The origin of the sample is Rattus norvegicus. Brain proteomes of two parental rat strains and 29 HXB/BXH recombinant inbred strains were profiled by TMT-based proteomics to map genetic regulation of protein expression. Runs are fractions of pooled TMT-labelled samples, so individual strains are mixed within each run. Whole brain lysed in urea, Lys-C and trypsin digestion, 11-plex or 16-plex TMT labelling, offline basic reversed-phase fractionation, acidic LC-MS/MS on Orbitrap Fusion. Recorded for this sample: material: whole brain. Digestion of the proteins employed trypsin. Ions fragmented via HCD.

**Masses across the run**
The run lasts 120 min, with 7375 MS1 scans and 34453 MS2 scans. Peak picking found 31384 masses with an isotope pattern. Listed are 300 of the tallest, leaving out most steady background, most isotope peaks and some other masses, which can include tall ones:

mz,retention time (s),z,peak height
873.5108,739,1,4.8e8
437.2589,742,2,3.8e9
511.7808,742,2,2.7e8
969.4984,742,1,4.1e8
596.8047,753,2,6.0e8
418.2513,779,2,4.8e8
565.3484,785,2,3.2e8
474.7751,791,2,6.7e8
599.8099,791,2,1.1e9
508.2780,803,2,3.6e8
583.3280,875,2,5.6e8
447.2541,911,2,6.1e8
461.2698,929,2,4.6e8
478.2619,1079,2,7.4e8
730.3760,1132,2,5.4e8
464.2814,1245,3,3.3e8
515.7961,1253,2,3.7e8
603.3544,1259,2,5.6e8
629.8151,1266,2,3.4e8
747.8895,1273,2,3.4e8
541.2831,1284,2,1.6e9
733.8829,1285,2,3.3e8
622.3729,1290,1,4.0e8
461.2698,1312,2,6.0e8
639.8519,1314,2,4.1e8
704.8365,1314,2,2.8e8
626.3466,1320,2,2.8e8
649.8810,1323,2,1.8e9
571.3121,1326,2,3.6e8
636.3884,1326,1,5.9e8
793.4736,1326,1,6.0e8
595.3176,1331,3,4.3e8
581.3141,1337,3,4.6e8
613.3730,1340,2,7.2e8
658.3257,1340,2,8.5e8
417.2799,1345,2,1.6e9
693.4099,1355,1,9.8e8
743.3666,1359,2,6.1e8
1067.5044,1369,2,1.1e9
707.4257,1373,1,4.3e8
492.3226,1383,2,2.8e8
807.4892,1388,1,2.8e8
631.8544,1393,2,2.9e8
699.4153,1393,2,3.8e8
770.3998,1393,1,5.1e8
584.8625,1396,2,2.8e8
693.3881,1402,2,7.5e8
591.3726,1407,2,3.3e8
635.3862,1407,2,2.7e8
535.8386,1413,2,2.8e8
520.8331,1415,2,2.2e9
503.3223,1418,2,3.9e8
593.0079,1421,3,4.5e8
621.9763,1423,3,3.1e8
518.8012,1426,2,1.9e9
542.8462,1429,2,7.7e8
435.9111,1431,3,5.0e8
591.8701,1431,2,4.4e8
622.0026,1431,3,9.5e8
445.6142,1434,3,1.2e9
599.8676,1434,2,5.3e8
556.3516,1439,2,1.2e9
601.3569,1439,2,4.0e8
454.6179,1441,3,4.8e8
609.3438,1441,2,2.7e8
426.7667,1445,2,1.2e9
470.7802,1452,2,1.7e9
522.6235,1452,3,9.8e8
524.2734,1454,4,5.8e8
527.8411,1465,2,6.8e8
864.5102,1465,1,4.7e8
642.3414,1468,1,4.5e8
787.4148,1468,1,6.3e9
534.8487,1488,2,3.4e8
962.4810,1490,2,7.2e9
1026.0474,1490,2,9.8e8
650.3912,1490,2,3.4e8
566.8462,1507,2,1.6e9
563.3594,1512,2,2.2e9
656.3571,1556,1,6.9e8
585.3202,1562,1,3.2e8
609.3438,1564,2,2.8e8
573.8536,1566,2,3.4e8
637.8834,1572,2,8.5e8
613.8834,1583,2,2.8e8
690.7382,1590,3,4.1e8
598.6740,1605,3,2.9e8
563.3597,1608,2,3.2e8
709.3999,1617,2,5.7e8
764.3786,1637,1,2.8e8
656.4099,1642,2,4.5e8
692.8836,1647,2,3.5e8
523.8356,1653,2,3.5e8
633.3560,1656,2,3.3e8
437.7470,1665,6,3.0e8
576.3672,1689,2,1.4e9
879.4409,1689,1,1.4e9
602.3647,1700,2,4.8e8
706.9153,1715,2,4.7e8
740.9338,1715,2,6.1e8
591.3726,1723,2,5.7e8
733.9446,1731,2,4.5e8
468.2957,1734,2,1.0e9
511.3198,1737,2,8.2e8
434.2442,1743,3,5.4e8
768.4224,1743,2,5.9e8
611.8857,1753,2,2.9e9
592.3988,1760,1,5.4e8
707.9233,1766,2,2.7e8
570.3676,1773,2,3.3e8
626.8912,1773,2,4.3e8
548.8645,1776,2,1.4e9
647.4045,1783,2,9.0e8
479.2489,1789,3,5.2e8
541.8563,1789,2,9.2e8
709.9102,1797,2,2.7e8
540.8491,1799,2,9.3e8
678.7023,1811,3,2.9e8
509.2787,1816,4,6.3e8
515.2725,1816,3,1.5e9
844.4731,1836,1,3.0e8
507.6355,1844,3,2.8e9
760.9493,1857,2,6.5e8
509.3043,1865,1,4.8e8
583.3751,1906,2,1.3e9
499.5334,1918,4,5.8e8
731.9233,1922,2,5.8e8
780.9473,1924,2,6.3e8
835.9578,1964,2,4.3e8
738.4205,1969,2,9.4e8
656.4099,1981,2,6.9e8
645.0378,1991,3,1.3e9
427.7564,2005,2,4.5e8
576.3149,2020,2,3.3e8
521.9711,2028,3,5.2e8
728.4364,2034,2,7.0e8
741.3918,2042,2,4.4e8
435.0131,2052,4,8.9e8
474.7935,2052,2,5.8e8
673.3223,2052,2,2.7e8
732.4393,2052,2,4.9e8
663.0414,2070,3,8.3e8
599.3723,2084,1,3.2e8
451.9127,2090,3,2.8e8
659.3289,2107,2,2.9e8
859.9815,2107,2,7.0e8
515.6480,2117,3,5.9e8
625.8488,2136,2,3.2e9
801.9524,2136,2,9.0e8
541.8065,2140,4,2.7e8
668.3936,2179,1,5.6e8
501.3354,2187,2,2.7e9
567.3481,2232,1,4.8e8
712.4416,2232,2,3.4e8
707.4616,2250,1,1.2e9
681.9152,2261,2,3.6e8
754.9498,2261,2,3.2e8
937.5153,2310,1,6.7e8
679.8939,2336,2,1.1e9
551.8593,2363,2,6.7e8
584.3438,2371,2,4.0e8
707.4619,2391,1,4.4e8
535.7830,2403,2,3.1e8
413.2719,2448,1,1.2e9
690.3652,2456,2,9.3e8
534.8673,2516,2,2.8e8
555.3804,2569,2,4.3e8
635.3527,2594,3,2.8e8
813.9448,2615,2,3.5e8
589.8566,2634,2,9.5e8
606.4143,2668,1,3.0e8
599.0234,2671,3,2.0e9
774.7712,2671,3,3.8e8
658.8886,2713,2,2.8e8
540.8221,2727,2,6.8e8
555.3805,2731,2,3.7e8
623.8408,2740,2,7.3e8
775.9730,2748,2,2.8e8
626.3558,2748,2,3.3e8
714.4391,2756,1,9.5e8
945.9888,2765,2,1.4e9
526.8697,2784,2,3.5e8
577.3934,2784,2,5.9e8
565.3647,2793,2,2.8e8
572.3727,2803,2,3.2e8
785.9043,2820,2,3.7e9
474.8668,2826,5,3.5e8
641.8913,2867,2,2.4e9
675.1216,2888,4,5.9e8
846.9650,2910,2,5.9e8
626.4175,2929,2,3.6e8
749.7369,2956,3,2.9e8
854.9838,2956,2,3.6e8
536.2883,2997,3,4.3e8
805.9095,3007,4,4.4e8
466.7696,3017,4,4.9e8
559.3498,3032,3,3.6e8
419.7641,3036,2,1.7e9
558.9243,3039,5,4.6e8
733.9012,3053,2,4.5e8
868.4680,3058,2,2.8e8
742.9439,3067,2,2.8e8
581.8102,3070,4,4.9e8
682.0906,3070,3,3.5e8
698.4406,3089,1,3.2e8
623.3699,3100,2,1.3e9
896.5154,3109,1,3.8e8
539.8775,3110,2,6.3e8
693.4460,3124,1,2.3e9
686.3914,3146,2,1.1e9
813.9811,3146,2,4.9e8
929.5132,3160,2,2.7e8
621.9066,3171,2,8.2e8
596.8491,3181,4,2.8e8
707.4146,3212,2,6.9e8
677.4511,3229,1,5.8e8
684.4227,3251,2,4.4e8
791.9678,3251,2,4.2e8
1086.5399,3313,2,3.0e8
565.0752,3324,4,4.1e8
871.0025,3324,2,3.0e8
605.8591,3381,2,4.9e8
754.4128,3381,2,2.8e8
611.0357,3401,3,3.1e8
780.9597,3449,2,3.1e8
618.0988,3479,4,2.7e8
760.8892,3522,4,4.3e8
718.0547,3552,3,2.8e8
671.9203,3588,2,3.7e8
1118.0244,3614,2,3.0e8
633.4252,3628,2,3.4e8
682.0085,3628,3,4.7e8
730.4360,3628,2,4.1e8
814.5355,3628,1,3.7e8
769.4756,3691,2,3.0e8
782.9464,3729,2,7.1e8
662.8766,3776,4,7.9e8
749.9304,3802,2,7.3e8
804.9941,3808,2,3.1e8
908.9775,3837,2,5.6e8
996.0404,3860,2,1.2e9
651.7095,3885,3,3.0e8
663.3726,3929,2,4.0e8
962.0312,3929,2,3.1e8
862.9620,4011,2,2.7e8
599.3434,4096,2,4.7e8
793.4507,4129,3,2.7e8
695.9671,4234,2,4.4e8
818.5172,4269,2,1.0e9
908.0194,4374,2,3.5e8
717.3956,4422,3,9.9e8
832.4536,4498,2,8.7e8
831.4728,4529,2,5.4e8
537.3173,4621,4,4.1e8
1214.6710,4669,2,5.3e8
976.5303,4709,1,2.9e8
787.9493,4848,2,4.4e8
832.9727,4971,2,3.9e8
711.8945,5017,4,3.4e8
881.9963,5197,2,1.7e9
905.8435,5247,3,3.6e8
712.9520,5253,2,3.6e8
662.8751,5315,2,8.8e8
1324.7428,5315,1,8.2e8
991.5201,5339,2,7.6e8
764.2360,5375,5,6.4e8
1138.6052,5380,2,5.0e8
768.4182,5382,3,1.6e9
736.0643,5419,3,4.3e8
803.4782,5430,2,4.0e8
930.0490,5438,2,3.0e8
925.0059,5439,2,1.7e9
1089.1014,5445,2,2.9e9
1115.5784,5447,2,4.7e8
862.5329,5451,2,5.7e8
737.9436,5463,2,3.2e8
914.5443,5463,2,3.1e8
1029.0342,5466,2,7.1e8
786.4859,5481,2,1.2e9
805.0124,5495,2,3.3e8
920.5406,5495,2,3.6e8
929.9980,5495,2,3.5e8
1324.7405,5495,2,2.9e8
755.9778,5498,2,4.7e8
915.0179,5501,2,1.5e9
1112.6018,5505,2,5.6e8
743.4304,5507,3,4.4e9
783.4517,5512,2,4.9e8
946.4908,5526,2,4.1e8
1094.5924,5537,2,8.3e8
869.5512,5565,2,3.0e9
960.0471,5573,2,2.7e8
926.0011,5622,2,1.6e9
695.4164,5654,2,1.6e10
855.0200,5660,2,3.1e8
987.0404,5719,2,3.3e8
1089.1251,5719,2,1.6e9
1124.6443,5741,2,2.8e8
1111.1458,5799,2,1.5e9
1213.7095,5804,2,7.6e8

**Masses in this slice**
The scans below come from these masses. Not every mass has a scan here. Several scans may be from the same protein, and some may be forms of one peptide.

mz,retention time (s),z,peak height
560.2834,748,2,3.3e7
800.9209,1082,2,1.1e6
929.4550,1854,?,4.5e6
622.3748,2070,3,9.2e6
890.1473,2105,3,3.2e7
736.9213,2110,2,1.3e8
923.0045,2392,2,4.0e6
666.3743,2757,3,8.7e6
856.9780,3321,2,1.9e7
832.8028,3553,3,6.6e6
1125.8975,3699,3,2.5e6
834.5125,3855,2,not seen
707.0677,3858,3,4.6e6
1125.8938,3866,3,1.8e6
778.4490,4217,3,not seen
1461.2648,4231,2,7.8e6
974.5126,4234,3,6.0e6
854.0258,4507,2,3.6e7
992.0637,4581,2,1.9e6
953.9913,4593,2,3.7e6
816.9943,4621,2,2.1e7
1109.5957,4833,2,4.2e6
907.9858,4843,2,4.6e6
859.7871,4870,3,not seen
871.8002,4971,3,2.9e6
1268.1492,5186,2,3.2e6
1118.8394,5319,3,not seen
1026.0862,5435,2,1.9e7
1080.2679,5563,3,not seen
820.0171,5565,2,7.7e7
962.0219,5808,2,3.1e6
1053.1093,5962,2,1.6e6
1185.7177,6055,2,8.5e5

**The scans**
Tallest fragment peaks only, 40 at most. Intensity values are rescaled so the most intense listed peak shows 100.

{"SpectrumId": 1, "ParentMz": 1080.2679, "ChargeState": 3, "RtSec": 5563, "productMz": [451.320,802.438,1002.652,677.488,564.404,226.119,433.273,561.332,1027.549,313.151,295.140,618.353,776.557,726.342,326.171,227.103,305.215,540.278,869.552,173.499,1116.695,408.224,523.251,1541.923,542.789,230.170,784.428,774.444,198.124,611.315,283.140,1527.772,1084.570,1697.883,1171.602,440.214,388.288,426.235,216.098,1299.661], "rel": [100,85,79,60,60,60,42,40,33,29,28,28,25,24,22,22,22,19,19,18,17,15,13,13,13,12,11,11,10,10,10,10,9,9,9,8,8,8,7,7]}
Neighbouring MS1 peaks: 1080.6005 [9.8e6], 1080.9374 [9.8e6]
Explained peaks: 451.320 is y1, 564.404 is y2, 677.488 is y3, 776.557 is y4, 1002.652 is y6, 1116.695 is y7, 1541.923 is y11, 433.273 is b1, 561.332 is b2, 618.353 is b3, 802.438 is b5, 1027.549 is b7, 1084.570 is b8, 1171.602 is b9, 1299.661 is b10, 1527.772 is b12, 1697.883 is b14, 784.428 is b5-H2O, 774.444 is a5, 198.124 is internal PQ-CO, 216.098 is internal SQ, 226.119 is internal PQ, 227.103 is internal PE, 283.140 is internal QGP, 295.140 is internal SPQ-H2O, 313.151 is internal SPQ, 326.171 is internal PEV, 426.235 is internal PQSL, 440.214 is internal NPEV, 540.278 is internal PQSLN, 611.315 is internal PQGSQL, 305.215 is whole tag
Assignment: [TMTpro]-QQGPSPQGSQLDVAPQSLNPEVLLK[TMTpro]
Assignment confidence: very strong

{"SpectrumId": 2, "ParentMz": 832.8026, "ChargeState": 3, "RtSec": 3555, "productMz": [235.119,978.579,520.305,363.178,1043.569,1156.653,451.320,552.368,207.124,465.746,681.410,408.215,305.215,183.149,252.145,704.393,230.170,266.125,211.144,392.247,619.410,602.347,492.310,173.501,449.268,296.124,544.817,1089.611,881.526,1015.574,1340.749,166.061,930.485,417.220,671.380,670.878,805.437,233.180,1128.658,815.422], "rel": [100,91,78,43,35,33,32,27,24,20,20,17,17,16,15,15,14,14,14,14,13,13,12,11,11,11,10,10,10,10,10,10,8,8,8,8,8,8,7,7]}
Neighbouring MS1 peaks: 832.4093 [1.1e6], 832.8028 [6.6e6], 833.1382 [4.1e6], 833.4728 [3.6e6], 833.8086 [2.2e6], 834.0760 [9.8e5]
Explained peaks: 451.320 is y1, 552.368 is y2, 681.410 is y3, 881.526 is y5, 978.579 is y6, 1340.749 is y9, 670.878 is y9++, 392.247 is b1, 449.268 is b2, 520.305 is b3, 704.393 is b5, 930.485 is b7, 1043.569 is b8, 1156.653 is b9, 1089.611 is y7-NH3, 544.817 is y7-H2O++, 1015.574 is y16-H2O++, 815.422 is b6-H2O, 492.310 is a3, 1128.658 is a9, 183.149 is internal PL-CO, 207.124 is internal PH-CO, 211.144 is internal PL, 235.119 is internal PH, 266.125 is internal HQ, 363.178 is internal PHQ, 305.215 is whole tag, 671.380 is y9++ isotope
Assignment: [TMTpro]-SGAPSEPLLPHQPSLETK[TMTpro]
Assignment confidence: very strong

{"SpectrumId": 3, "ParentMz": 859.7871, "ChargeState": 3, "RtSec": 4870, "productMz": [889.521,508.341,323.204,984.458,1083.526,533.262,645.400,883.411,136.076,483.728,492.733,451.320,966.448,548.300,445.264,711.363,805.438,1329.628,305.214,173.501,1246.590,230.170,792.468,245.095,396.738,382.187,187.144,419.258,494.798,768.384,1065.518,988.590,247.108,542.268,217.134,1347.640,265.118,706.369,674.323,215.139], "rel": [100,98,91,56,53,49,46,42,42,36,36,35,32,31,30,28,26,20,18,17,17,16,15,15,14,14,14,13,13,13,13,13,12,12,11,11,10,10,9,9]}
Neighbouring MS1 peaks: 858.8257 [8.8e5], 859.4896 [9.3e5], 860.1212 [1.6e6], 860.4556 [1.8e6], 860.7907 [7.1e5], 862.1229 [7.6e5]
Explained peaks: 451.320 is y1, 508.341 is y2, 645.400 is y3, 323.204 is y3++, 792.468 is y4, 396.738 is y4++, 889.521 is y5, 445.264 is y5++, 988.590 is y6, 494.798 is y6++, 419.258 is b1, 548.300 is b2, 711.363 is b3, 768.384 is b4, 883.411 is b5, 984.458 is b6, 1083.526 is b7, 1246.590 is b8, 1347.640 is b9, 966.448 is b6-H2O, 1065.518 is b7-H2O, 1329.628 is b9-H2O, 187.144 is internal TI-CO, 215.139 is internal TI, 247.108 is internal YT-H2O, 265.118 is internal YT, 382.187 is internal PFH, 136.076 is imm Y, 305.214 is whole tag
Assignment: [TMTpro]-NEYGDTVYTIEVPFHGK[TMTpro]
Assignment confidence: very strong

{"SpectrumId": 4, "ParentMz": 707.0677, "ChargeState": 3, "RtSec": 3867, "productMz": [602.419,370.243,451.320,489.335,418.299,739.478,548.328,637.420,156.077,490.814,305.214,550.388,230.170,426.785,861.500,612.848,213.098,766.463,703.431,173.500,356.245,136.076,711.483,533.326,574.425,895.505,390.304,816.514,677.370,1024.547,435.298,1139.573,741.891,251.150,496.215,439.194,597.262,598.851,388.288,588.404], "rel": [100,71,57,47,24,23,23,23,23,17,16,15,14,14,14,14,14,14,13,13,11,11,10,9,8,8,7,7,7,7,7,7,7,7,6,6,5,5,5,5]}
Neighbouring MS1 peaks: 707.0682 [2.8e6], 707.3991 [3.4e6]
Explained peaks: 451.320 is y1, 550.388 is y2, 637.420 is y3, 766.463 is y4, 895.505 is y5, 1024.547 is y6, 1139.573 is y7, 418.299 is b1, 489.335 is b2, 602.419 is b3, 739.478 is b4, 370.243 is b4++, 426.785 is b5++, 490.814 is b6++, 548.328 is b7++, 612.848 is b8++, 677.370 is b9++, 741.891 is b10++, 390.304 is a1, 574.425 is a3, 711.483 is a4, 251.150 is internal LH, 305.214 is whole tag
Assignment: [TMTpro]-LALHLQDEEESVK[TMTpro]
Assignment confidence: very strong

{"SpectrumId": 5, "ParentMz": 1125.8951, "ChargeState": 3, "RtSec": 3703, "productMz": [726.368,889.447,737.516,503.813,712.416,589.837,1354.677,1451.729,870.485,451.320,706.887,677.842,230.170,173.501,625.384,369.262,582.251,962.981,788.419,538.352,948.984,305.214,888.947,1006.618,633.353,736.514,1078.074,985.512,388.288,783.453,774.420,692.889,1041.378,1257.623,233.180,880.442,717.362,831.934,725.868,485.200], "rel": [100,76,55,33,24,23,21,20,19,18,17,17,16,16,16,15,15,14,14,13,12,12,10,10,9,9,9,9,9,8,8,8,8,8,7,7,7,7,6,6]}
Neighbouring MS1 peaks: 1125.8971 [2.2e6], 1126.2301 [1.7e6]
Explained peaks: 451.320 is y1, 538.352 is y2, 625.384 is y3, 712.416 is y4, 783.453 is y5, 870.485 is y6, 985.512 is y7, 1257.623 is y11, 1354.677 is y12, 677.842 is y12++, 1451.729 is y13, 726.368 is y13++, 737.516 is b1, 369.262 is b1++, 1006.618 is b4, 503.813 is b4++, 589.837 is b6++, 633.353 is b7++, 706.887 is b8++, 788.419 is b9++, 831.934 is b10++, 889.447 is b11++, 962.981 is b12++, 717.362 is y13-H2O++, 880.442 is b11-H2O++, 485.200 is internal SFYS, 305.214 is whole tag
Assignment: [TMTpro]-K[TMTpro]PGDGDSFYSDFPPGGSADSASSSK[TMTpro]
Assignment confidence: very strong

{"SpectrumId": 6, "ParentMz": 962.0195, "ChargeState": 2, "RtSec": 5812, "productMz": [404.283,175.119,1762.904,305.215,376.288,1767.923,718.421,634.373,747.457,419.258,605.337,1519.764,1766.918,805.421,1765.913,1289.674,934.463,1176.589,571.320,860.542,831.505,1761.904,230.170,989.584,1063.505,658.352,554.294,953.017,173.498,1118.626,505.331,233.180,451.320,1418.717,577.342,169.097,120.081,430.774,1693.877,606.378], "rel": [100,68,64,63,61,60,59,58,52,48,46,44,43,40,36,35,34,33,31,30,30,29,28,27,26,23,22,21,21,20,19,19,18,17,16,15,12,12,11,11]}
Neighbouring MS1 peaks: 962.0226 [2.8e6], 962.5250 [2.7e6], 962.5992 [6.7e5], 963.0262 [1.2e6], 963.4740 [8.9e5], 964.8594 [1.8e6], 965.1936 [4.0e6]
Explained peaks: 175.119 is y1, 571.320 is y5, 658.352 is y6, 805.421 is y7, 934.463 is y8, 1063.505 is y9, 1176.589 is y10, 1289.674 is y11, 1418.717 is y12, 1519.764 is y13, 404.283 is b1, 505.331 is b2, 634.373 is b3, 747.457 is b4, 860.542 is b5, 989.584 is b6, 1118.626 is b7, 554.294 is y5-NH3, 376.288 is a1, 606.378 is a3, 953.017 is prec-H2O++, 169.097 is internal PA, 120.081 is imm F, 305.215 is whole tag
Assignment: [TMTpro]-VTELLEEFSPAVER
Assignment confidence: very strong

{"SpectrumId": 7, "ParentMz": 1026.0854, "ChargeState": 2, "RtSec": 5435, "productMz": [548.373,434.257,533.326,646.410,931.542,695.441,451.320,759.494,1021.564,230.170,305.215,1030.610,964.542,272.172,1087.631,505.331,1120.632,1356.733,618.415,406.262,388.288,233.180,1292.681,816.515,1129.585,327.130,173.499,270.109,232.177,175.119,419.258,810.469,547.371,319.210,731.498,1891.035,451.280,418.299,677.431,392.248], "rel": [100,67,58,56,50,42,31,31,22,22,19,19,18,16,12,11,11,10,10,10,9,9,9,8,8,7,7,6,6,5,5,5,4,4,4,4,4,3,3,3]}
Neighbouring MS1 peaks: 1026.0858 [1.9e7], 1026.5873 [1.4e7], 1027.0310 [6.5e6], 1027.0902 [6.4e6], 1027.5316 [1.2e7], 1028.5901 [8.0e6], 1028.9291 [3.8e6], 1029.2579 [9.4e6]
Explained peaks: 451.320 is y1, 548.373 is y2, 695.441 is y3, 810.469 is y4, 964.542 is y6, 1021.564 is y7, 1120.632 is y8, 1292.681 is y10, 434.257 is b1, 533.326 is b2, 646.410 is b3, 759.494 is b4, 816.515 is b5, 931.542 is b6, 1030.610 is b7, 1087.631 is b8, 1356.733 is b11, 677.431 is y3-H2O, 406.262 is a1, 505.331 is a2, 618.415 is a3, 731.498 is a4, 270.109 is internal PGD, 327.130 is internal GPGD, 305.215 is whole tag
Assignment: [TMTpro]-EVLLGDVGPGDFPK[TMTpro]
Assignment confidence: very strong

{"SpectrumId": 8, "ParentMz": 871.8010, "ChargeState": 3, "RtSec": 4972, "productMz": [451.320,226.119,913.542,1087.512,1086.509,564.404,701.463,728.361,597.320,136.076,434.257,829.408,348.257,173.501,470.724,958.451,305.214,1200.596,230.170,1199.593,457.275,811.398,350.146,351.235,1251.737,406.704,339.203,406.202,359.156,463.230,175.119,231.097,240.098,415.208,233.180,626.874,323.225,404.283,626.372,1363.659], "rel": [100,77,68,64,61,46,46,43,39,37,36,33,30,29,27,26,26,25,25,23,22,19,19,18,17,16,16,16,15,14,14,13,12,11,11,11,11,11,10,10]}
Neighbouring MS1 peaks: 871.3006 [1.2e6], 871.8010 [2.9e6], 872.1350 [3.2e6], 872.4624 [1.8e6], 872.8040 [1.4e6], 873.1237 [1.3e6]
Explained peaks: 451.320 is y1, 564.404 is y2, 701.463 is y3, 351.235 is y3++, 913.542 is y5, 457.275 is y5++, 1251.737 is y8, 626.372 is y8++, 434.257 is b1, 597.320 is b2, 728.361 is b3, 829.408 is b4, 958.451 is b5, 1086.509 is b6, 1199.593 is b7, 811.398 is b4-H2O, 226.119 is internal PQ, 231.097 is internal TE, 339.203 is internal PQI, 350.146 is internal PDH, 359.156 is internal TEQ, 463.230 is internal IPDH, 136.076 is imm Y, 305.214 is whole tag, 626.874 is y8++ isotope, 1087.512 is b6 isotope, 1200.596 is b7 isotope
Assignment: [TMTpro]-EYMTEQIYPQIPDHLK[TMTpro]
Assignment confidence: very strong

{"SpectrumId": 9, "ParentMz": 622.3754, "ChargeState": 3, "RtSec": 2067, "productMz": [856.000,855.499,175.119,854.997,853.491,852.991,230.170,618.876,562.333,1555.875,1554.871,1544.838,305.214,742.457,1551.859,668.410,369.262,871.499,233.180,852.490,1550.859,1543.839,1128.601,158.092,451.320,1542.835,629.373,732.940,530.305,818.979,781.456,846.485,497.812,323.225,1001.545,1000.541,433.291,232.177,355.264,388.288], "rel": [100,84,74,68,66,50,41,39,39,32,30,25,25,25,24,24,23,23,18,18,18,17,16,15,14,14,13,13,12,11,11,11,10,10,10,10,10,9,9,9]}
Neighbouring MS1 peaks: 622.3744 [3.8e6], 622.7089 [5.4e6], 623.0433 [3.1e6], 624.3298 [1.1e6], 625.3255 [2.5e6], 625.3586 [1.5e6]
Explained peaks: 175.119 is y1, 530.305 is y4, 629.373 is y5, 742.457 is y6, 871.499 is y7, 1000.541 is y8, 1128.601 is y9, 369.262 is b1++, 433.291 is b2++, 497.812 is b3++, 562.333 is b4++, 618.876 is b5++, 668.410 is b6++, 158.092 is y1-NH3, 853.491 is y7-H2O, 305.214 is whole tag, 1001.545 is y8 isotope
Assignment: [TMTpro]-K[TMTpro]QEELVQQVR
Assignment confidence: very strong

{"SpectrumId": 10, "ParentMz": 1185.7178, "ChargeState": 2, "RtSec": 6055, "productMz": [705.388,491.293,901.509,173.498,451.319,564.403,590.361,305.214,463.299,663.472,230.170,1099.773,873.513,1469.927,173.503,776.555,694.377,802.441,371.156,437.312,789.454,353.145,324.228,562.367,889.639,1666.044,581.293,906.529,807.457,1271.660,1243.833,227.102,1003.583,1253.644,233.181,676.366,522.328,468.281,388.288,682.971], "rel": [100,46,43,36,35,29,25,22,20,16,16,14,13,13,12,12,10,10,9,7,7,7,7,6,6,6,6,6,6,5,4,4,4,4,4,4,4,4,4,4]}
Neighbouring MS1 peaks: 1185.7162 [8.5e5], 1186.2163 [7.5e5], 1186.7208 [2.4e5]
Explained peaks: 451.319 is y1, 564.403 is y2, 663.472 is y3, 776.555 is y4, 889.639 is y5, 1099.773 is y7, 1243.833 is y9, 1469.927 is y11, 1666.044 is y13, 491.293 is b1, 590.361 is b2, 705.388 is b3, 802.441 is b4, 901.509 is b5, 1271.660 is b9, 1253.644 is b9-H2O, 463.299 is a1, 562.367 is a2, 873.513 is a5, 227.102 is internal PE, 324.228 is internal PLL, 371.156 is internal PEGS, 437.312 is internal PLLL, 581.293 is internal PEGSPL, 305.214 is whole tag
Assignment: [TMTpro]-WVDPVPEGSPLLLVLK[TMTpro]
Assignment confidence: very strong

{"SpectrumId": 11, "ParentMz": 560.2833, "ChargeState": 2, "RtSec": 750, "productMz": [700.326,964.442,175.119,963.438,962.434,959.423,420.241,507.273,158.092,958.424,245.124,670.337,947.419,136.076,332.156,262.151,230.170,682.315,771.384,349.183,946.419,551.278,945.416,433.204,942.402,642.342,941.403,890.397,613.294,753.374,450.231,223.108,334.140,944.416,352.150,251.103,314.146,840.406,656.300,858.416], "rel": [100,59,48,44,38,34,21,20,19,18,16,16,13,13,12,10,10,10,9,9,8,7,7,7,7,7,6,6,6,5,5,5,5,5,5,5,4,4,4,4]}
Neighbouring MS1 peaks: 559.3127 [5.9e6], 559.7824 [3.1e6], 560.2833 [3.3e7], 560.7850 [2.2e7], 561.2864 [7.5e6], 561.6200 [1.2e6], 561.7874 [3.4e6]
Explained peaks: 175.119 is y1, 262.151 is y2, 349.183 is y3, 450.231 is y4, 613.294 is y5, 700.326 is y6, 420.241 is b1, 507.273 is b2, 670.337 is b3, 771.384 is b4, 858.416 is b5, 158.092 is y1-NH3, 245.124 is y2-NH3, 332.156 is y3-NH3, 433.204 is y4-NH3, 682.315 is y6-H2O, 753.374 is b4-H2O, 840.406 is b5-H2O, 642.342 is a3, 551.278 is prec-H2O++, 223.108 is internal SY-CO, 251.103 is internal SY, 334.140 is internal SYT-H2O, 352.150 is internal SYT, 136.076 is imm Y
Assignment: [TMTpro]-DSYTSSR
Assignment confidence: very strong

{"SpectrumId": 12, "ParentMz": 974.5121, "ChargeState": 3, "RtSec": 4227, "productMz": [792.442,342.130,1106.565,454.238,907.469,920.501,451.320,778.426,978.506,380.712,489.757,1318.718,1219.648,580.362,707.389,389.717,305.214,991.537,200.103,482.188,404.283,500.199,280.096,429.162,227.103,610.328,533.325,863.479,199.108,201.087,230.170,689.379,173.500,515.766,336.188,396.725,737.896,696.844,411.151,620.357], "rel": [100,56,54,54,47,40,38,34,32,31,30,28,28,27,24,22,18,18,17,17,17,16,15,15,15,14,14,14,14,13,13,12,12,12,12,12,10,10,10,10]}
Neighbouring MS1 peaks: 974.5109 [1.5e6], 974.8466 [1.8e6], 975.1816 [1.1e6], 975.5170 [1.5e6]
Explained peaks: 451.320 is y1, 580.362 is y2, 792.442 is y4, 396.725 is y4++, 863.479 is y5, 920.501 is y6, 991.537 is y7, 404.283 is b1, 533.325 is b2, 620.357 is b3, 707.389 is b4, 778.426 is b5, 907.469 is b6, 978.506 is b7, 1106.565 is b8, 1219.648 is b9, 1318.718 is b10, 689.379 is b4-H2O, 199.108 is internal PE-CO, 200.103 is internal AQ, 201.087 is internal AE, 227.103 is internal PE, 342.130 is internal PED, 429.162 is internal PEDS, 500.199 is internal PEDSA, 305.214 is whole tag
Assignment: [TMTpro]-VESSAEAQIVPEDSALAGAPDEK[TMTpro]
Assignment confidence: very strong

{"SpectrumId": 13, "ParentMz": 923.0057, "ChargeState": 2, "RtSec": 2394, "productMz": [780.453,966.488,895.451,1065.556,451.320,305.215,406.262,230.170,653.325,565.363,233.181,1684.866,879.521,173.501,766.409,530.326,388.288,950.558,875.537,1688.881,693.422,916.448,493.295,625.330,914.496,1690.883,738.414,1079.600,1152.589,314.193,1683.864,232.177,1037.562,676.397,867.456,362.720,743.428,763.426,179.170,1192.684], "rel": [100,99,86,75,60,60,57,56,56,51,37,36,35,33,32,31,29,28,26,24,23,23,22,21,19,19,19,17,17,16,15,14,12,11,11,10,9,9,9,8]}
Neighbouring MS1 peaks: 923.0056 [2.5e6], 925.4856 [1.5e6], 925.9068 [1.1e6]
Explained peaks: 451.320 is y1, 565.363 is y2, 693.422 is y3, 780.453 is y4, 879.521 is y5, 950.558 is y6, 1079.600 is y7, 1192.684 is y8, 406.262 is b1, 493.295 is b2, 653.325 is b3, 766.409 is b4, 895.451 is b5, 966.488 is b6, 1065.556 is b7, 1152.589 is b8, 676.397 is y3-NH3, 763.426 is y4-NH3, 625.330 is a3, 738.414 is a4, 867.456 is a5, 1037.562 is a7, 914.496 is prec-NH3++, 305.215 is whole tag
Assignment: [TMTpro]-TSC[Carbamidomethyl]IEAVSQNK[TMTpro]
Assignment confidence: very strong

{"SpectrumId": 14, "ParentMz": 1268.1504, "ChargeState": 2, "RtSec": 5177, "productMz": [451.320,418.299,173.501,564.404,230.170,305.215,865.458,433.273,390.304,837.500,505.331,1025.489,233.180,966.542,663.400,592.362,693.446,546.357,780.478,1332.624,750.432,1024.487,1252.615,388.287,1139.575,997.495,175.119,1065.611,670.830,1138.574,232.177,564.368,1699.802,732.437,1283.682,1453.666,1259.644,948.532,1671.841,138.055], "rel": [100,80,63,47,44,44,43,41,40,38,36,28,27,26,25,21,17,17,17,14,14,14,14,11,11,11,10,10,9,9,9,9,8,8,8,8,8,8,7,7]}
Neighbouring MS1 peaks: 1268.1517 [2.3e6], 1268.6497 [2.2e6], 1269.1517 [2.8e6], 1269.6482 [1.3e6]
Explained peaks: 451.320 is y1, 564.404 is y2, 693.446 is y3, 780.478 is y4, 837.500 is y5, 966.542 is y6, 1065.611 is y7, 1283.682 is y9, 418.299 is b1, 505.331 is b2, 592.362 is b3, 663.400 is b4, 750.432 is b5, 865.458 is b6, 1025.489 is b7, 1138.574 is b8, 1252.615 is b9, 948.532 is y6-H2O, 1453.666 is b11-NH3, 390.304 is a1, 564.368 is a3, 997.495 is a7, 1259.644 is prec-NH3++, 305.215 is whole tag, 1139.575 is b8 isotope
Assignment: [TMTpro]-ISSASDC[Carbamidomethyl]INSMVEGSELK[TMTpro]
Assignment confidence: very strong

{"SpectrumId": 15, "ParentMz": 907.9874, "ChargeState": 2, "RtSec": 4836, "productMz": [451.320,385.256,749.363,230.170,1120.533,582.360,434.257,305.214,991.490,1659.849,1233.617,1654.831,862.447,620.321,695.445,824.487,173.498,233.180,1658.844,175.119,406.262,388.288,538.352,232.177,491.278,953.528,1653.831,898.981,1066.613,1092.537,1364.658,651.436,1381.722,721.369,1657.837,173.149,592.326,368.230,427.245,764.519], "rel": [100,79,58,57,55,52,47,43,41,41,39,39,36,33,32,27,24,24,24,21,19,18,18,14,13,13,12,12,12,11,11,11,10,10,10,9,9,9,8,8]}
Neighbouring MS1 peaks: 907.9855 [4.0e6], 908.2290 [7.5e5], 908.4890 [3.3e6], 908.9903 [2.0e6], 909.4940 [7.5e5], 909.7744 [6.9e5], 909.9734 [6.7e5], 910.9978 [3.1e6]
Explained peaks: 451.320 is y1, 582.360 is y2, 695.445 is y3, 824.487 is y4, 953.528 is y5, 1066.613 is y6, 1381.722 is y9, 434.257 is b1, 491.278 is b2, 620.321 is b3, 749.363 is b4, 862.447 is b5, 991.490 is b6, 1120.533 is b7, 1233.617 is b8, 1364.658 is b9, 406.262 is a1, 592.326 is a3, 721.369 is a4, 1092.537 is a7, 898.981 is prec-H2O++, 305.214 is whole tag
Assignment: [TMTpro]-EGEELEELMK[TMTpro]
Assignment confidence: very strong

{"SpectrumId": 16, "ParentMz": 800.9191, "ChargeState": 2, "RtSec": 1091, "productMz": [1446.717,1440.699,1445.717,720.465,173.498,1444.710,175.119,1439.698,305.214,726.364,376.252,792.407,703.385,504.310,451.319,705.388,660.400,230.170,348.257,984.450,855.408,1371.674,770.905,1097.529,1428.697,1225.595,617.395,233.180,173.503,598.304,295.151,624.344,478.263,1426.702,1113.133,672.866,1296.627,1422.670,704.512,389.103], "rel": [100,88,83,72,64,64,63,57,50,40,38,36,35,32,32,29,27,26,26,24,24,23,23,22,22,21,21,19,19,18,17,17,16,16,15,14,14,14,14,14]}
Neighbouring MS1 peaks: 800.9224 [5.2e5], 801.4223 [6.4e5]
Explained peaks: 175.119 is y1, 598.304 is y5, 726.364 is y6, 855.408 is y7, 984.450 is y8, 1097.529 is y9, 1225.595 is y10, 376.252 is b1, 504.310 is b2, 617.395 is b3, 295.151 is y2-NH3, 348.257 is a1, 792.407 is prec-NH3++, 305.214 is whole tag
Assignment: [TMTpro]-AQLEEQASQHR
Assignment confidence: very strong

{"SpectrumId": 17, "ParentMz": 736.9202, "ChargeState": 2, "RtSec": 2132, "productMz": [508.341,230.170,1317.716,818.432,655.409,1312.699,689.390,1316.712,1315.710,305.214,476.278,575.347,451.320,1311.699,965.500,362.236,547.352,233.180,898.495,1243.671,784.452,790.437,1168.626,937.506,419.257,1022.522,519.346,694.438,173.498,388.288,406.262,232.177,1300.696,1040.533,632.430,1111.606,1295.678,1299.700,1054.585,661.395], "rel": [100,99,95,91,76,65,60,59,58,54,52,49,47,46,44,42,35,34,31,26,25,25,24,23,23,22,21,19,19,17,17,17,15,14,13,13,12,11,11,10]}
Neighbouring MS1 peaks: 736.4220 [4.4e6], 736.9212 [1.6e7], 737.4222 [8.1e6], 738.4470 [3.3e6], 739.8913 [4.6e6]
Explained peaks: 451.320 is y1, 508.341 is y2, 655.409 is y3, 784.452 is y4, 898.495 is y5, 1054.585 is y7, 1111.606 is y8, 362.236 is b1, 419.257 is b2, 476.278 is b3, 575.347 is b4, 689.390 is b5, 818.432 is b6, 965.500 is b7, 1022.522 is b8, 547.352 is a4, 661.395 is a5, 790.437 is a6, 937.506 is a7, 305.214 is whole tag
Assignment: [TMTpro]-GGGVNEFGK[TMTpro]
Assignment confidence: very strong

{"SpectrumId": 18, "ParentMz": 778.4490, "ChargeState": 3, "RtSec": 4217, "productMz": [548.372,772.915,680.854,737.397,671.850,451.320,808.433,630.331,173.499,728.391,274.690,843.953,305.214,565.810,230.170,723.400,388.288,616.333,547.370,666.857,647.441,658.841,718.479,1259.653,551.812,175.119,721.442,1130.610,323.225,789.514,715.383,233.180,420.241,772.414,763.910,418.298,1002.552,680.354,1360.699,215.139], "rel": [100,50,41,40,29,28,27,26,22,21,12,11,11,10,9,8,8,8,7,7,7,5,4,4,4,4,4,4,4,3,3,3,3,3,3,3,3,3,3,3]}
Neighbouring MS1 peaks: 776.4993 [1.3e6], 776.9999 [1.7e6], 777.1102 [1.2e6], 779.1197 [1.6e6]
Explained peaks: 451.320 is y1, 548.372 is y2, 274.690 is y2++, 647.441 is y3, 718.479 is y4, 789.514 is y5, 1002.552 is b6, 1130.610 is b7, 565.810 is b7++, 1259.653 is b8, 630.331 is b8++, 1360.699 is b9, 680.854 is b9++, 737.397 is b10++, 772.915 is b11++, 808.433 is b12++, 843.953 is b13++, 671.850 is b9-H2O++, 728.391 is b10-H2O++, 763.910 is b11-H2O++, 215.139 is internal TL, 305.214 is whole tag
Assignment: [TMTpro]-RPEESVQETLAAAVPK[TMTpro]
Assignment confidence: very strong

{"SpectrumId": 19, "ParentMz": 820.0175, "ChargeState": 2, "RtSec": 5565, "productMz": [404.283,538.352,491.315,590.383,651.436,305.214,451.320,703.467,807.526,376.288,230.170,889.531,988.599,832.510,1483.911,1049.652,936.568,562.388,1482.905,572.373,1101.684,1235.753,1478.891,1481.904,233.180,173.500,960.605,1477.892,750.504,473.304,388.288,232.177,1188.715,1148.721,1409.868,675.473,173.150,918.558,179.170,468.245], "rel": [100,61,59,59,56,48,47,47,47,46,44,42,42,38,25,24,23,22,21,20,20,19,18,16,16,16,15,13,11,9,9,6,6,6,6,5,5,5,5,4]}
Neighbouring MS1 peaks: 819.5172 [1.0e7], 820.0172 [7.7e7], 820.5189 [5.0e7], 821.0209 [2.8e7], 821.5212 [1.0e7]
Explained peaks: 451.320 is y1, 538.352 is y2, 651.436 is y3, 750.504 is y4, 807.526 is y5, 1049.652 is y7, 590.383 is b3, 832.510 is b5, 889.531 is b6, 988.599 is b7, 1101.684 is b8, 1188.715 is b9, 572.373 is b3-H2O, 562.388 is a3, 960.605 is a7, 305.214 is whole tag
Assignment: [TMTpro]-ITAEIGVISK[TMTpro]
Assignment confidence: very weak
Other possibilities: [TMTpro]-ITEAIGVISK[TMTpro] (very weak)

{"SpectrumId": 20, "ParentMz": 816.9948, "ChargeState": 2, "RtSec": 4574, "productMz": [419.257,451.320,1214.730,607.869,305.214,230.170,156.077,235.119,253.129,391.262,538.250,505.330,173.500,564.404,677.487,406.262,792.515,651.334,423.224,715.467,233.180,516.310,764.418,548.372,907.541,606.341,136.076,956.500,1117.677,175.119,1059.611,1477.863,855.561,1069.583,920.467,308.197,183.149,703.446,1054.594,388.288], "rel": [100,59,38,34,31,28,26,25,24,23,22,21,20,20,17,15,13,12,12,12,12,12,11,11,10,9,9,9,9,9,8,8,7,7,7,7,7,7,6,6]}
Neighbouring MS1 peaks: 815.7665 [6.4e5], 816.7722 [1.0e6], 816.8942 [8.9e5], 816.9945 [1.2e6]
Explained peaks: 451.320 is y1, 564.404 is y2, 677.487 is y3, 792.515 is y4, 907.541 is y5, 1117.677 is y7, 1214.730 is y8, 607.869 is y8++, 419.257 is b1, 516.310 is b2, 956.500 is b6, 1069.583 is b7, 391.262 is a1, 308.197 is internal PPI, 423.224 is internal PPID, 538.250 is internal PPIDD, 651.334 is internal PPIDDL, 305.214 is whole tag
Assignment: [TMTpro]-NPPIDDLIK[TMTpro]
Assignment confidence: very strong

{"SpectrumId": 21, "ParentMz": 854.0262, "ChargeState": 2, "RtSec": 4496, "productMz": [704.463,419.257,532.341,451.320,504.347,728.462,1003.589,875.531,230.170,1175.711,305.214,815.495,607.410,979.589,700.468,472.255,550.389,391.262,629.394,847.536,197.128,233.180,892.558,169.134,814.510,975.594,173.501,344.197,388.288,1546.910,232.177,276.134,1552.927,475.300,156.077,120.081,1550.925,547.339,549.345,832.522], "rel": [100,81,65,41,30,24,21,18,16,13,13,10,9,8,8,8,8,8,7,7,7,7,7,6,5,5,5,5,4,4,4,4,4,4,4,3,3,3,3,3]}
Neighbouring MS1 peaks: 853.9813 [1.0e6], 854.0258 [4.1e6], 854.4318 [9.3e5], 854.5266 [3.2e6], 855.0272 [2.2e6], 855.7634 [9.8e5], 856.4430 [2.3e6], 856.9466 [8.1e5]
Explained peaks: 451.320 is y1, 550.389 is y2, 607.410 is y3, 704.463 is y4, 832.522 is y5, 979.589 is y6, 1175.711 is y8, 419.257 is b1, 532.341 is b2, 629.394 is b3, 728.462 is b4, 875.531 is b5, 1003.589 is b6, 815.495 is y5-NH3, 391.262 is a1, 504.347 is a2, 700.468 is a4, 847.536 is a5, 975.594 is a6, 169.134 is internal PV-CO, 197.128 is internal PV, 276.134 is internal FQ, 344.197 is internal PVF, 472.255 is internal PVFQ, 120.081 is imm F, 305.214 is whole tag
Assignment: [TMTpro]-NLPVFQPGVK[TMTpro]
Assignment confidence: very strong

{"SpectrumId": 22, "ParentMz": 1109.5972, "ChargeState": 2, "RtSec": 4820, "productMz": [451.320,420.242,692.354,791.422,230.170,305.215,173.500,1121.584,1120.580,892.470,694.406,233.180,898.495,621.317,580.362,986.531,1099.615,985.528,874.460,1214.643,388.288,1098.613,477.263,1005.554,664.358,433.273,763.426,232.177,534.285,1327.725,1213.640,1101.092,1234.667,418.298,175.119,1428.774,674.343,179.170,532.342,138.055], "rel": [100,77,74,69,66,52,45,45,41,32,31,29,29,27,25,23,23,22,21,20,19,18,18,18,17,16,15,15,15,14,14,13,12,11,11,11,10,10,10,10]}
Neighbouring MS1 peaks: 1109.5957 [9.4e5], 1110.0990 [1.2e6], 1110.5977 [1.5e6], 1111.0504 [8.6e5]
Explained peaks: 451.320 is y1, 580.362 is y2, 694.406 is y3, 898.495 is y5, 985.528 is y6, 1098.613 is y7, 1213.640 is y8, 420.242 is b1, 477.263 is b2, 534.285 is b3, 621.317 is b4, 692.354 is b5, 791.422 is b6, 892.470 is b7, 1005.554 is b8, 1120.580 is b9, 674.343 is b5-H2O, 874.460 is b7-H2O, 664.358 is a5, 763.426 is a6, 1101.092 is prec-NH3++, 305.215 is whole tag, 986.531 is y6 isotope, 1099.615 is y7 isotope, 1121.584 is b9 isotope, 1214.643 is y8 isotope
Assignment: [TMTpro]-DGGSAVTIDLSGFNEK[TMTpro]
Assignment confidence: very strong

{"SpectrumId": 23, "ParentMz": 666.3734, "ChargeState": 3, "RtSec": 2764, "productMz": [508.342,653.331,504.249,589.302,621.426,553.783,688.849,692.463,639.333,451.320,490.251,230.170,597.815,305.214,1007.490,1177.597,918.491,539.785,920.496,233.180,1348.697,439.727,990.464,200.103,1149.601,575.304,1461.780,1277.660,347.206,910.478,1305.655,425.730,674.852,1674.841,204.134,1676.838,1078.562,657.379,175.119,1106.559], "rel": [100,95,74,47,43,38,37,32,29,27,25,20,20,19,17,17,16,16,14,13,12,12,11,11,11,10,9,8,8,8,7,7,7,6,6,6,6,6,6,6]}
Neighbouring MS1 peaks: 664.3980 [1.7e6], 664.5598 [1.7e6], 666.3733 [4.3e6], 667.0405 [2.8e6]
Explained peaks: 451.320 is y1, 508.342 is y2, 621.426 is y3, 692.463 is y4, 439.727 is b4++, 1007.490 is b5, 504.249 is b5++, 1106.559 is b6, 553.783 is b6++, 1177.597 is b7, 589.302 is b7++, 1305.655 is b8, 653.331 is b8++, 688.849 is b9++, 990.464 is b5-NH3, 1078.562 is a6, 1149.601 is a7, 1277.660 is a8, 200.103 is internal AQ, 305.214 is whole tag
Assignment: [TMTpro]-RQC[Carbamidomethyl]EEVAQALGK[TMTpro]
Assignment confidence: very strong

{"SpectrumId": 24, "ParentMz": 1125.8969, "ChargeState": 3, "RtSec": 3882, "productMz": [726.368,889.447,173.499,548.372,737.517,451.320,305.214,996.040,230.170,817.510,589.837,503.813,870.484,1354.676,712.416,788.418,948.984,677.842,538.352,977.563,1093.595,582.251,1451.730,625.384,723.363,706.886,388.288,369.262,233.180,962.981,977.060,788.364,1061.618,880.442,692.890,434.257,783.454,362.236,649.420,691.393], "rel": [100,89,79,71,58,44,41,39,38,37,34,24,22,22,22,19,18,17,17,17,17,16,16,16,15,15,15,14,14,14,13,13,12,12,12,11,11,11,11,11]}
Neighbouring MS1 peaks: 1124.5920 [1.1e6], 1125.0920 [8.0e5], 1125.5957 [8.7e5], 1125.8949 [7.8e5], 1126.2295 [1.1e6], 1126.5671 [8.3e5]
The same precursor as scan 5, but 3 min later. The peaks in common include that scan's y3, y4, y5, y6, y12, y12++, y13 and y13++.
Explained peaks: 451.320 is y1, 538.352 is y2, 625.384 is y3, 712.416 is y4, 783.454 is y5, 870.484 is y6, 1354.676 is y12, 677.842 is y12++, 1451.730 is y13, 726.368 is y13++, 737.517 is b1, 369.262 is b1++, 503.813 is b4++, 589.837 is b6++, 706.886 is b8++, 788.418 is b9++, 889.447 is b11++, 962.981 is b12++, 880.442 is b11-H2O++, 305.214 is whole tag
Assignment: [TMTpro]-K[TMTpro]PGDGDSFYSDFPPGGSADSASSSK[TMTpro]
Assignment confidence: very strong

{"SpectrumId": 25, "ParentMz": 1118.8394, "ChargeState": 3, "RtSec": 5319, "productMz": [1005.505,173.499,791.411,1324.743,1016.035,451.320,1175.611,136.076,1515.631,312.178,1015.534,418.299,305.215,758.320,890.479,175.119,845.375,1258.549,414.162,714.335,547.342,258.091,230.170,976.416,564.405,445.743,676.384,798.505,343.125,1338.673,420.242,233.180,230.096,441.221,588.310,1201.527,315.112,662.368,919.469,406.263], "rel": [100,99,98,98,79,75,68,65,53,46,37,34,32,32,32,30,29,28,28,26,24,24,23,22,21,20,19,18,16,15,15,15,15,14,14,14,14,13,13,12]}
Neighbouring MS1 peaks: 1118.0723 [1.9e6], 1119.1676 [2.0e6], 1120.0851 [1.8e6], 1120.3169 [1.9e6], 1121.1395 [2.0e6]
Explained peaks: 175.119 is y1, 312.178 is y2, 441.221 is y3, 714.335 is y5, 845.375 is y6, 976.416 is y7, 1201.527 is y9, 1258.549 is y10, 1515.631 is y12, 758.320 is y12++, 418.299 is b1, 547.342 is b2, 676.384 is b3, 791.411 is b4, 890.479 is b5, 1005.505 is b6, 1175.611 is b8, 1338.673 is b9, 230.096 is internal PC[Carbamidomethyl]-CO, 258.091 is internal PC[Carbamidomethyl], 315.112 is internal PC[Carbamidomethyl]G, 136.076 is imm Y, 305.215 is whole tag
Assignment: [TMTpro]-LEEDVDLGYVEDGTPC[Carbamidomethyl]GPQMMC[Carbamidomethyl]LEHR
Assignment confidence: very strong

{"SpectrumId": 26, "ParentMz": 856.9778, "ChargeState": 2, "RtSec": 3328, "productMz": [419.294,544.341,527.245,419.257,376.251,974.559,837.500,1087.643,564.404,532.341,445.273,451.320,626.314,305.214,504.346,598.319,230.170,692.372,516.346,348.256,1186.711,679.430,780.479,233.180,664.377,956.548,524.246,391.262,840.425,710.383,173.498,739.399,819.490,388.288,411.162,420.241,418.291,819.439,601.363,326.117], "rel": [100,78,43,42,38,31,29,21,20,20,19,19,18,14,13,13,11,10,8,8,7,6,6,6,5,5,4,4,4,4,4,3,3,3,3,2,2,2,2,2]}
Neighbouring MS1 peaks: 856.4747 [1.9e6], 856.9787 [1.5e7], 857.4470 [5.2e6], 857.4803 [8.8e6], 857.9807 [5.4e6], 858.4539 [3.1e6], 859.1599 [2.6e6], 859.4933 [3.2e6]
Explained peaks: 451.320 is y1, 564.404 is y2, 780.479 is y4, 837.500 is y5, 419.257 is y5++, 974.559 is y6, 420.241 is b1, 739.399 is b4, 819.490 is y5-H2O, 956.548 is y6-H2O, 411.162 is internal HGSE, 305.214 is whole tag
Assignment: [TMTpro]-DVGYHGSEIK[TMTpro]
Assignment confidence: very strong

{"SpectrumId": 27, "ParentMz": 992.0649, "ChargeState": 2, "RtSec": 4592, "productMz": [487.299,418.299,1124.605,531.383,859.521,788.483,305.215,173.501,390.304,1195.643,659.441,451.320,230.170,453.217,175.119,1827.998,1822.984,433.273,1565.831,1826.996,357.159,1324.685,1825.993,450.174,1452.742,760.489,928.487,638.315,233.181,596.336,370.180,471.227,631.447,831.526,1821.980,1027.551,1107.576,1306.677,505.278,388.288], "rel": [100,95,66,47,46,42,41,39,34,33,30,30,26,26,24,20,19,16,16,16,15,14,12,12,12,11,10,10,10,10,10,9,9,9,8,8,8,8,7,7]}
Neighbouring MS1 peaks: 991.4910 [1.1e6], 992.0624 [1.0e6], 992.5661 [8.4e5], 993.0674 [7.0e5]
Explained peaks: 175.119 is y1, 487.299 is y4, 1027.551 is y10, 1124.605 is y11, 1195.643 is y12, 1324.685 is y13, 1452.742 is y14, 1565.831 is y15, 418.299 is b1, 531.383 is b2, 659.441 is b3, 788.483 is b4, 859.521 is b5, 505.278 is y10-H2O++, 1107.576 is y11-NH3, 1306.677 is y13-H2O, 390.304 is a1, 631.447 is a3, 760.489 is a4, 831.526 is a5, 305.215 is whole tag
Assignment: [TMTpro]-LLQEAPGPATVDALQR
Assignment confidence: very strong

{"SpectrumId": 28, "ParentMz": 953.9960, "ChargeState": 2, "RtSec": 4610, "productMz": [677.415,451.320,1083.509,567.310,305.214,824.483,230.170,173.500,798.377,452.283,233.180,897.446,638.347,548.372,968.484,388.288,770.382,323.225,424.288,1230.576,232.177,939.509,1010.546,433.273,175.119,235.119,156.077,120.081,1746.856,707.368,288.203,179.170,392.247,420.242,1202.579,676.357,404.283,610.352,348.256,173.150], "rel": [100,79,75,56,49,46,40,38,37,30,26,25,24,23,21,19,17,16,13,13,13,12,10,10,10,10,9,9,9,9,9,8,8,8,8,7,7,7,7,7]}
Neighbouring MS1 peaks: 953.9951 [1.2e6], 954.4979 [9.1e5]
Explained peaks: 451.320 is y1, 677.415 is y3, 824.483 is y4, 939.509 is y5, 1010.546 is y6, 452.283 is b1, 567.310 is b2, 638.347 is b3, 798.377 is b4, 897.446 is b5, 968.484 is b6, 1083.509 is b7, 1230.576 is b8, 424.288 is a1, 610.352 is a3, 770.382 is a4, 1202.579 is a8, 120.081 is imm F, 305.214 is whole tag
Assignment: [TMTpro]-FDAC[Carbamidomethyl]VADFPEK[TMTpro]
Assignment confidence: very strong

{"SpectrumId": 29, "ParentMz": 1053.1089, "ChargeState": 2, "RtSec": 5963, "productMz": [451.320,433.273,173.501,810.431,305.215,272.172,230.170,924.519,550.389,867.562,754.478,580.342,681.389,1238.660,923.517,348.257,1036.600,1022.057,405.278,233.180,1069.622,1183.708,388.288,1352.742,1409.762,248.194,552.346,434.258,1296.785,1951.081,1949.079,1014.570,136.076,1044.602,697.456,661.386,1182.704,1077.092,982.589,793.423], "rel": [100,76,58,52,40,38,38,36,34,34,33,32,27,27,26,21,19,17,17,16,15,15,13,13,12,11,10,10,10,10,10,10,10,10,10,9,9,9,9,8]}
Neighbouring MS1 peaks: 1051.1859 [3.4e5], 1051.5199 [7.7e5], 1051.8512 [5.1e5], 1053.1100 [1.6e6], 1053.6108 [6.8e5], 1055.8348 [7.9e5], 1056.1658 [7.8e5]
Explained peaks: 451.320 is y1, 550.389 is y2, 697.456 is y3, 754.478 is y4, 867.562 is y5, 982.589 is y6, 1069.622 is y7, 1182.704 is y8, 433.273 is b1, 580.342 is b2, 681.389 is b3, 810.431 is b4, 923.517 is b5, 1036.600 is b6, 1238.660 is b8, 405.278 is a1, 552.346 is a2, 1044.602 is prec-NH3++, 305.215 is whole tag
Assignment: [TMTpro]-QFTELLSDIGFVK[TMTpro]
Assignment confidence: very strong

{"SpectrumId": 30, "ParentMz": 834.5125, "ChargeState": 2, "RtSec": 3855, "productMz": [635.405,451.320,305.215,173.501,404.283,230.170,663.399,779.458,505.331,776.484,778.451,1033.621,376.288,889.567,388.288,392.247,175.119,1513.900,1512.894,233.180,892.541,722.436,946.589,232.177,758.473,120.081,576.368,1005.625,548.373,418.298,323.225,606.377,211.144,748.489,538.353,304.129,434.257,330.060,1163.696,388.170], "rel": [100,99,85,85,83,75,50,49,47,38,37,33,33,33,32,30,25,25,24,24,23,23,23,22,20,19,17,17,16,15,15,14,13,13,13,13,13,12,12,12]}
Explained peaks: 451.320 is y1, 538.353 is y2, 635.405 is y3, 722.436 is y4, 779.458 is y5, 892.541 is y6, 1005.625 is y7, 1163.696 is y9, 404.283 is b1, 505.331 is b2, 576.368 is b3, 663.399 is b4, 776.484 is b5, 889.567 is b6, 946.589 is b7, 1033.621 is b8, 758.473 is b5-H2O, 376.288 is a1, 548.373 is a3, 748.489 is a5, 305.215 is whole tag
Assignment: [TMTpro]-VTASLLGSPSK[TMTpro]
Assignment confidence: very strong

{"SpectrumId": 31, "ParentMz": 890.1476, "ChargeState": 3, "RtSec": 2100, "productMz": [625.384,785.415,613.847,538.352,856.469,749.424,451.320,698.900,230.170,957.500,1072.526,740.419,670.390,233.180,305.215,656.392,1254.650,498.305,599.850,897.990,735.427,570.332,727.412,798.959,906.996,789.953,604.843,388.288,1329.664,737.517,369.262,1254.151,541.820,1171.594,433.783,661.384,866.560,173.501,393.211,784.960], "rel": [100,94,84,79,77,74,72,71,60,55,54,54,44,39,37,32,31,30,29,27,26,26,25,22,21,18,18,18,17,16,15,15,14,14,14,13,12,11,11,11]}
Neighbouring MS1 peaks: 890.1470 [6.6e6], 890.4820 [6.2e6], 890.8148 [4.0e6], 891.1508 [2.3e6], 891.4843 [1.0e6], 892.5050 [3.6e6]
Explained peaks: 451.320 is y1, 538.352 is y2, 625.384 is y3, 785.415 is y4, 393.211 is y4++, 957.500 is y6, 1072.526 is y7, 1171.594 is y8, 1329.664 is y10, 737.517 is b1, 369.262 is b1++, 866.560 is b2, 433.783 is b2++, 498.305 is b3++, 541.820 is b4++, 570.332 is b5++, 613.847 is b6++, 670.390 is b7++, 698.900 is b8++, 749.424 is b9++, 798.959 is b10++, 906.996 is b12++, 604.843 is b6-H2O++, 661.384 is b7-H2O++, 740.419 is b9-H2O++, 789.953 is b10-H2O++, 897.990 is b12-H2O++, 305.215 is whole tag
Assignment: [TMTpro]-K[TMTpro]EESGSLGTVDTAC[Carbamidomethyl]SSK[TMTpro]
Assignment confidence: very strong

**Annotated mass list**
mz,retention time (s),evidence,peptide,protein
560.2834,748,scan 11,[TMTpro]-DSYTSSR,Rbmx
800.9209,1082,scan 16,[TMTpro]-AQLEEQASQHR,Clip2
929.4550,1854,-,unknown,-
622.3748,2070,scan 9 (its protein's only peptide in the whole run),[TMTpro]-K[TMTpro]QEELVQQVR,Mbd3 (rests on one peptide)
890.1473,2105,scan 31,[TMTpro]-K[TMTpro]EESGSLGTVDTAC[Carbamidomethyl]SSK[TMTpro],Gprin1
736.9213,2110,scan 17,[TMTpro]-GGGVNEFGK[TMTpro],Adam22
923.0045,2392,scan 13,[TMTpro]-TSC[Carbamidomethyl]IEAVSQNK[TMTpro],Complement C2 (A0A8J8YKQ8)
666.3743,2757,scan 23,[TMTpro]-RQC[Carbamidomethyl]EEVAQALGK[TMTpro],Galk1
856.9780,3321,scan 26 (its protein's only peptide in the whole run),[TMTpro]-DVGYHGSEIK[TMTpro],Arsj (rests on one peptide)
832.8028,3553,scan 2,[TMTpro]-SGAPSEPLLPHQPSLETK[TMTpro],Slc4a1
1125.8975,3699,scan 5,[TMTpro]-K[TMTpro]PGDGDSFYSDFPPGGSADSASSSK[TMTpro],Adam22
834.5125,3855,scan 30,[TMTpro]-VTASLLGSPSK[TMTpro],Cdc42bpb
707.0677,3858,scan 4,[TMTpro]-LALHLQDEEESVK[TMTpro],Dhx57
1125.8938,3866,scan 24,[TMTpro]-K[TMTpro]PGDGDSFYSDFPPGGSADSASSSK[TMTpro],Adam22
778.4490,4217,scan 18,[TMTpro]-RPEESVQETLAAAVPK[TMTpro],Htt
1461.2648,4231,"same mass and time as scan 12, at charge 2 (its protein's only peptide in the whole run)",[TMTpro]-VESSAEAQIVPEDSALAGAPDEK[TMTpro],Map2 (rests on one peptide)
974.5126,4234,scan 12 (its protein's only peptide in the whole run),[TMTpro]-VESSAEAQIVPEDSALAGAPDEK[TMTpro],Map2 (rests on one peptide)
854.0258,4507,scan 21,[TMTpro]-NLPVFQPGVK[TMTpro],Exoc7
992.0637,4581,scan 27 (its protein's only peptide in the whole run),[TMTpro]-LLQEAPGPATVDALQR,Adaptor related protein complex 5 subunit zeta 1 (A0ABK0LWU2) (rests on one peptide)
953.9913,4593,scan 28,[TMTpro]-FDAC[Carbamidomethyl]VADFPEK[TMTpro],Snx17
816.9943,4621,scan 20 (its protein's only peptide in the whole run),[TMTpro]-NPPIDDLIK[TMTpro],Kpna4 (rests on one peptide)
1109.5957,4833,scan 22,[TMTpro]-DGGSAVTIDLSGFNEK[TMTpro],Pls1
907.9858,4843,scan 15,[TMTpro]-EGEELEELMK[TMTpro],Pls1
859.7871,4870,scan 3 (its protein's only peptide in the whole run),[TMTpro]-NEYGDTVYTIEVPFHGK[TMTpro],Stard3 (rests on one peptide)
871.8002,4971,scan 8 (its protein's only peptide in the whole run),[TMTpro]-EYMTEQIYPQIPDHLK[TMTpro],Sqle (rests on one peptide)
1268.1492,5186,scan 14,[TMTpro]-ISSASDC[Carbamidomethyl]INSMVEGSELK[TMTpro],Plcl2
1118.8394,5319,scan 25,[TMTpro]-LEEDVDLGYVEDGTPC[Carbamidomethyl]GPQMMC[Carbamidomethyl]LEHR,Adam22
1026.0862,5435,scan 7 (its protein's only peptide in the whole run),[TMTpro]-EVLLGDVGPGDFPK[TMTpro],Slc33a1 (rests on one peptide)
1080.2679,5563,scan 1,[TMTpro]-QQGPSPQGSQLDVAPQSLNPEVLLK[TMTpro],Bcl2l13
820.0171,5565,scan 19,[TMTpro]-ITAEIGVISK[TMTpro] (only a guess),-
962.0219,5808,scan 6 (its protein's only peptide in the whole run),[TMTpro]-VTELLEEFSPAVER,Poli (rests on one peptide)
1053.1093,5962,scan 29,[TMTpro]-QFTELLSDIGFVK[TMTpro],Dhx57
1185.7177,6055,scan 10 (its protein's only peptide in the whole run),[TMTpro]-WVDPVPEGSPLLLVLK[TMTpro],Pip5kl1 (rests on one peptide)

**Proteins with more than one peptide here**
- Scans 4 and 29: 2 peptides of RNA helicase (Dhx57, A0A0G2JZH9). These scans cover residues 878-890 and 1265-1277 of its 1486 residues.
- Scans 5, 17, 24 and 25: 3 peptides of ADAM metallopeptidase domain 22 (Adam22, A0A8I5Y6E8). These scans cover residues 351-359, 639-664 and 774-798 of its 967 residues.
- Scans 15 and 22: 2 peptides of Plastin 1 (Pls1, A0A0G2QC04). These scans cover residues 256-265 and 315-330 of its 637 residues.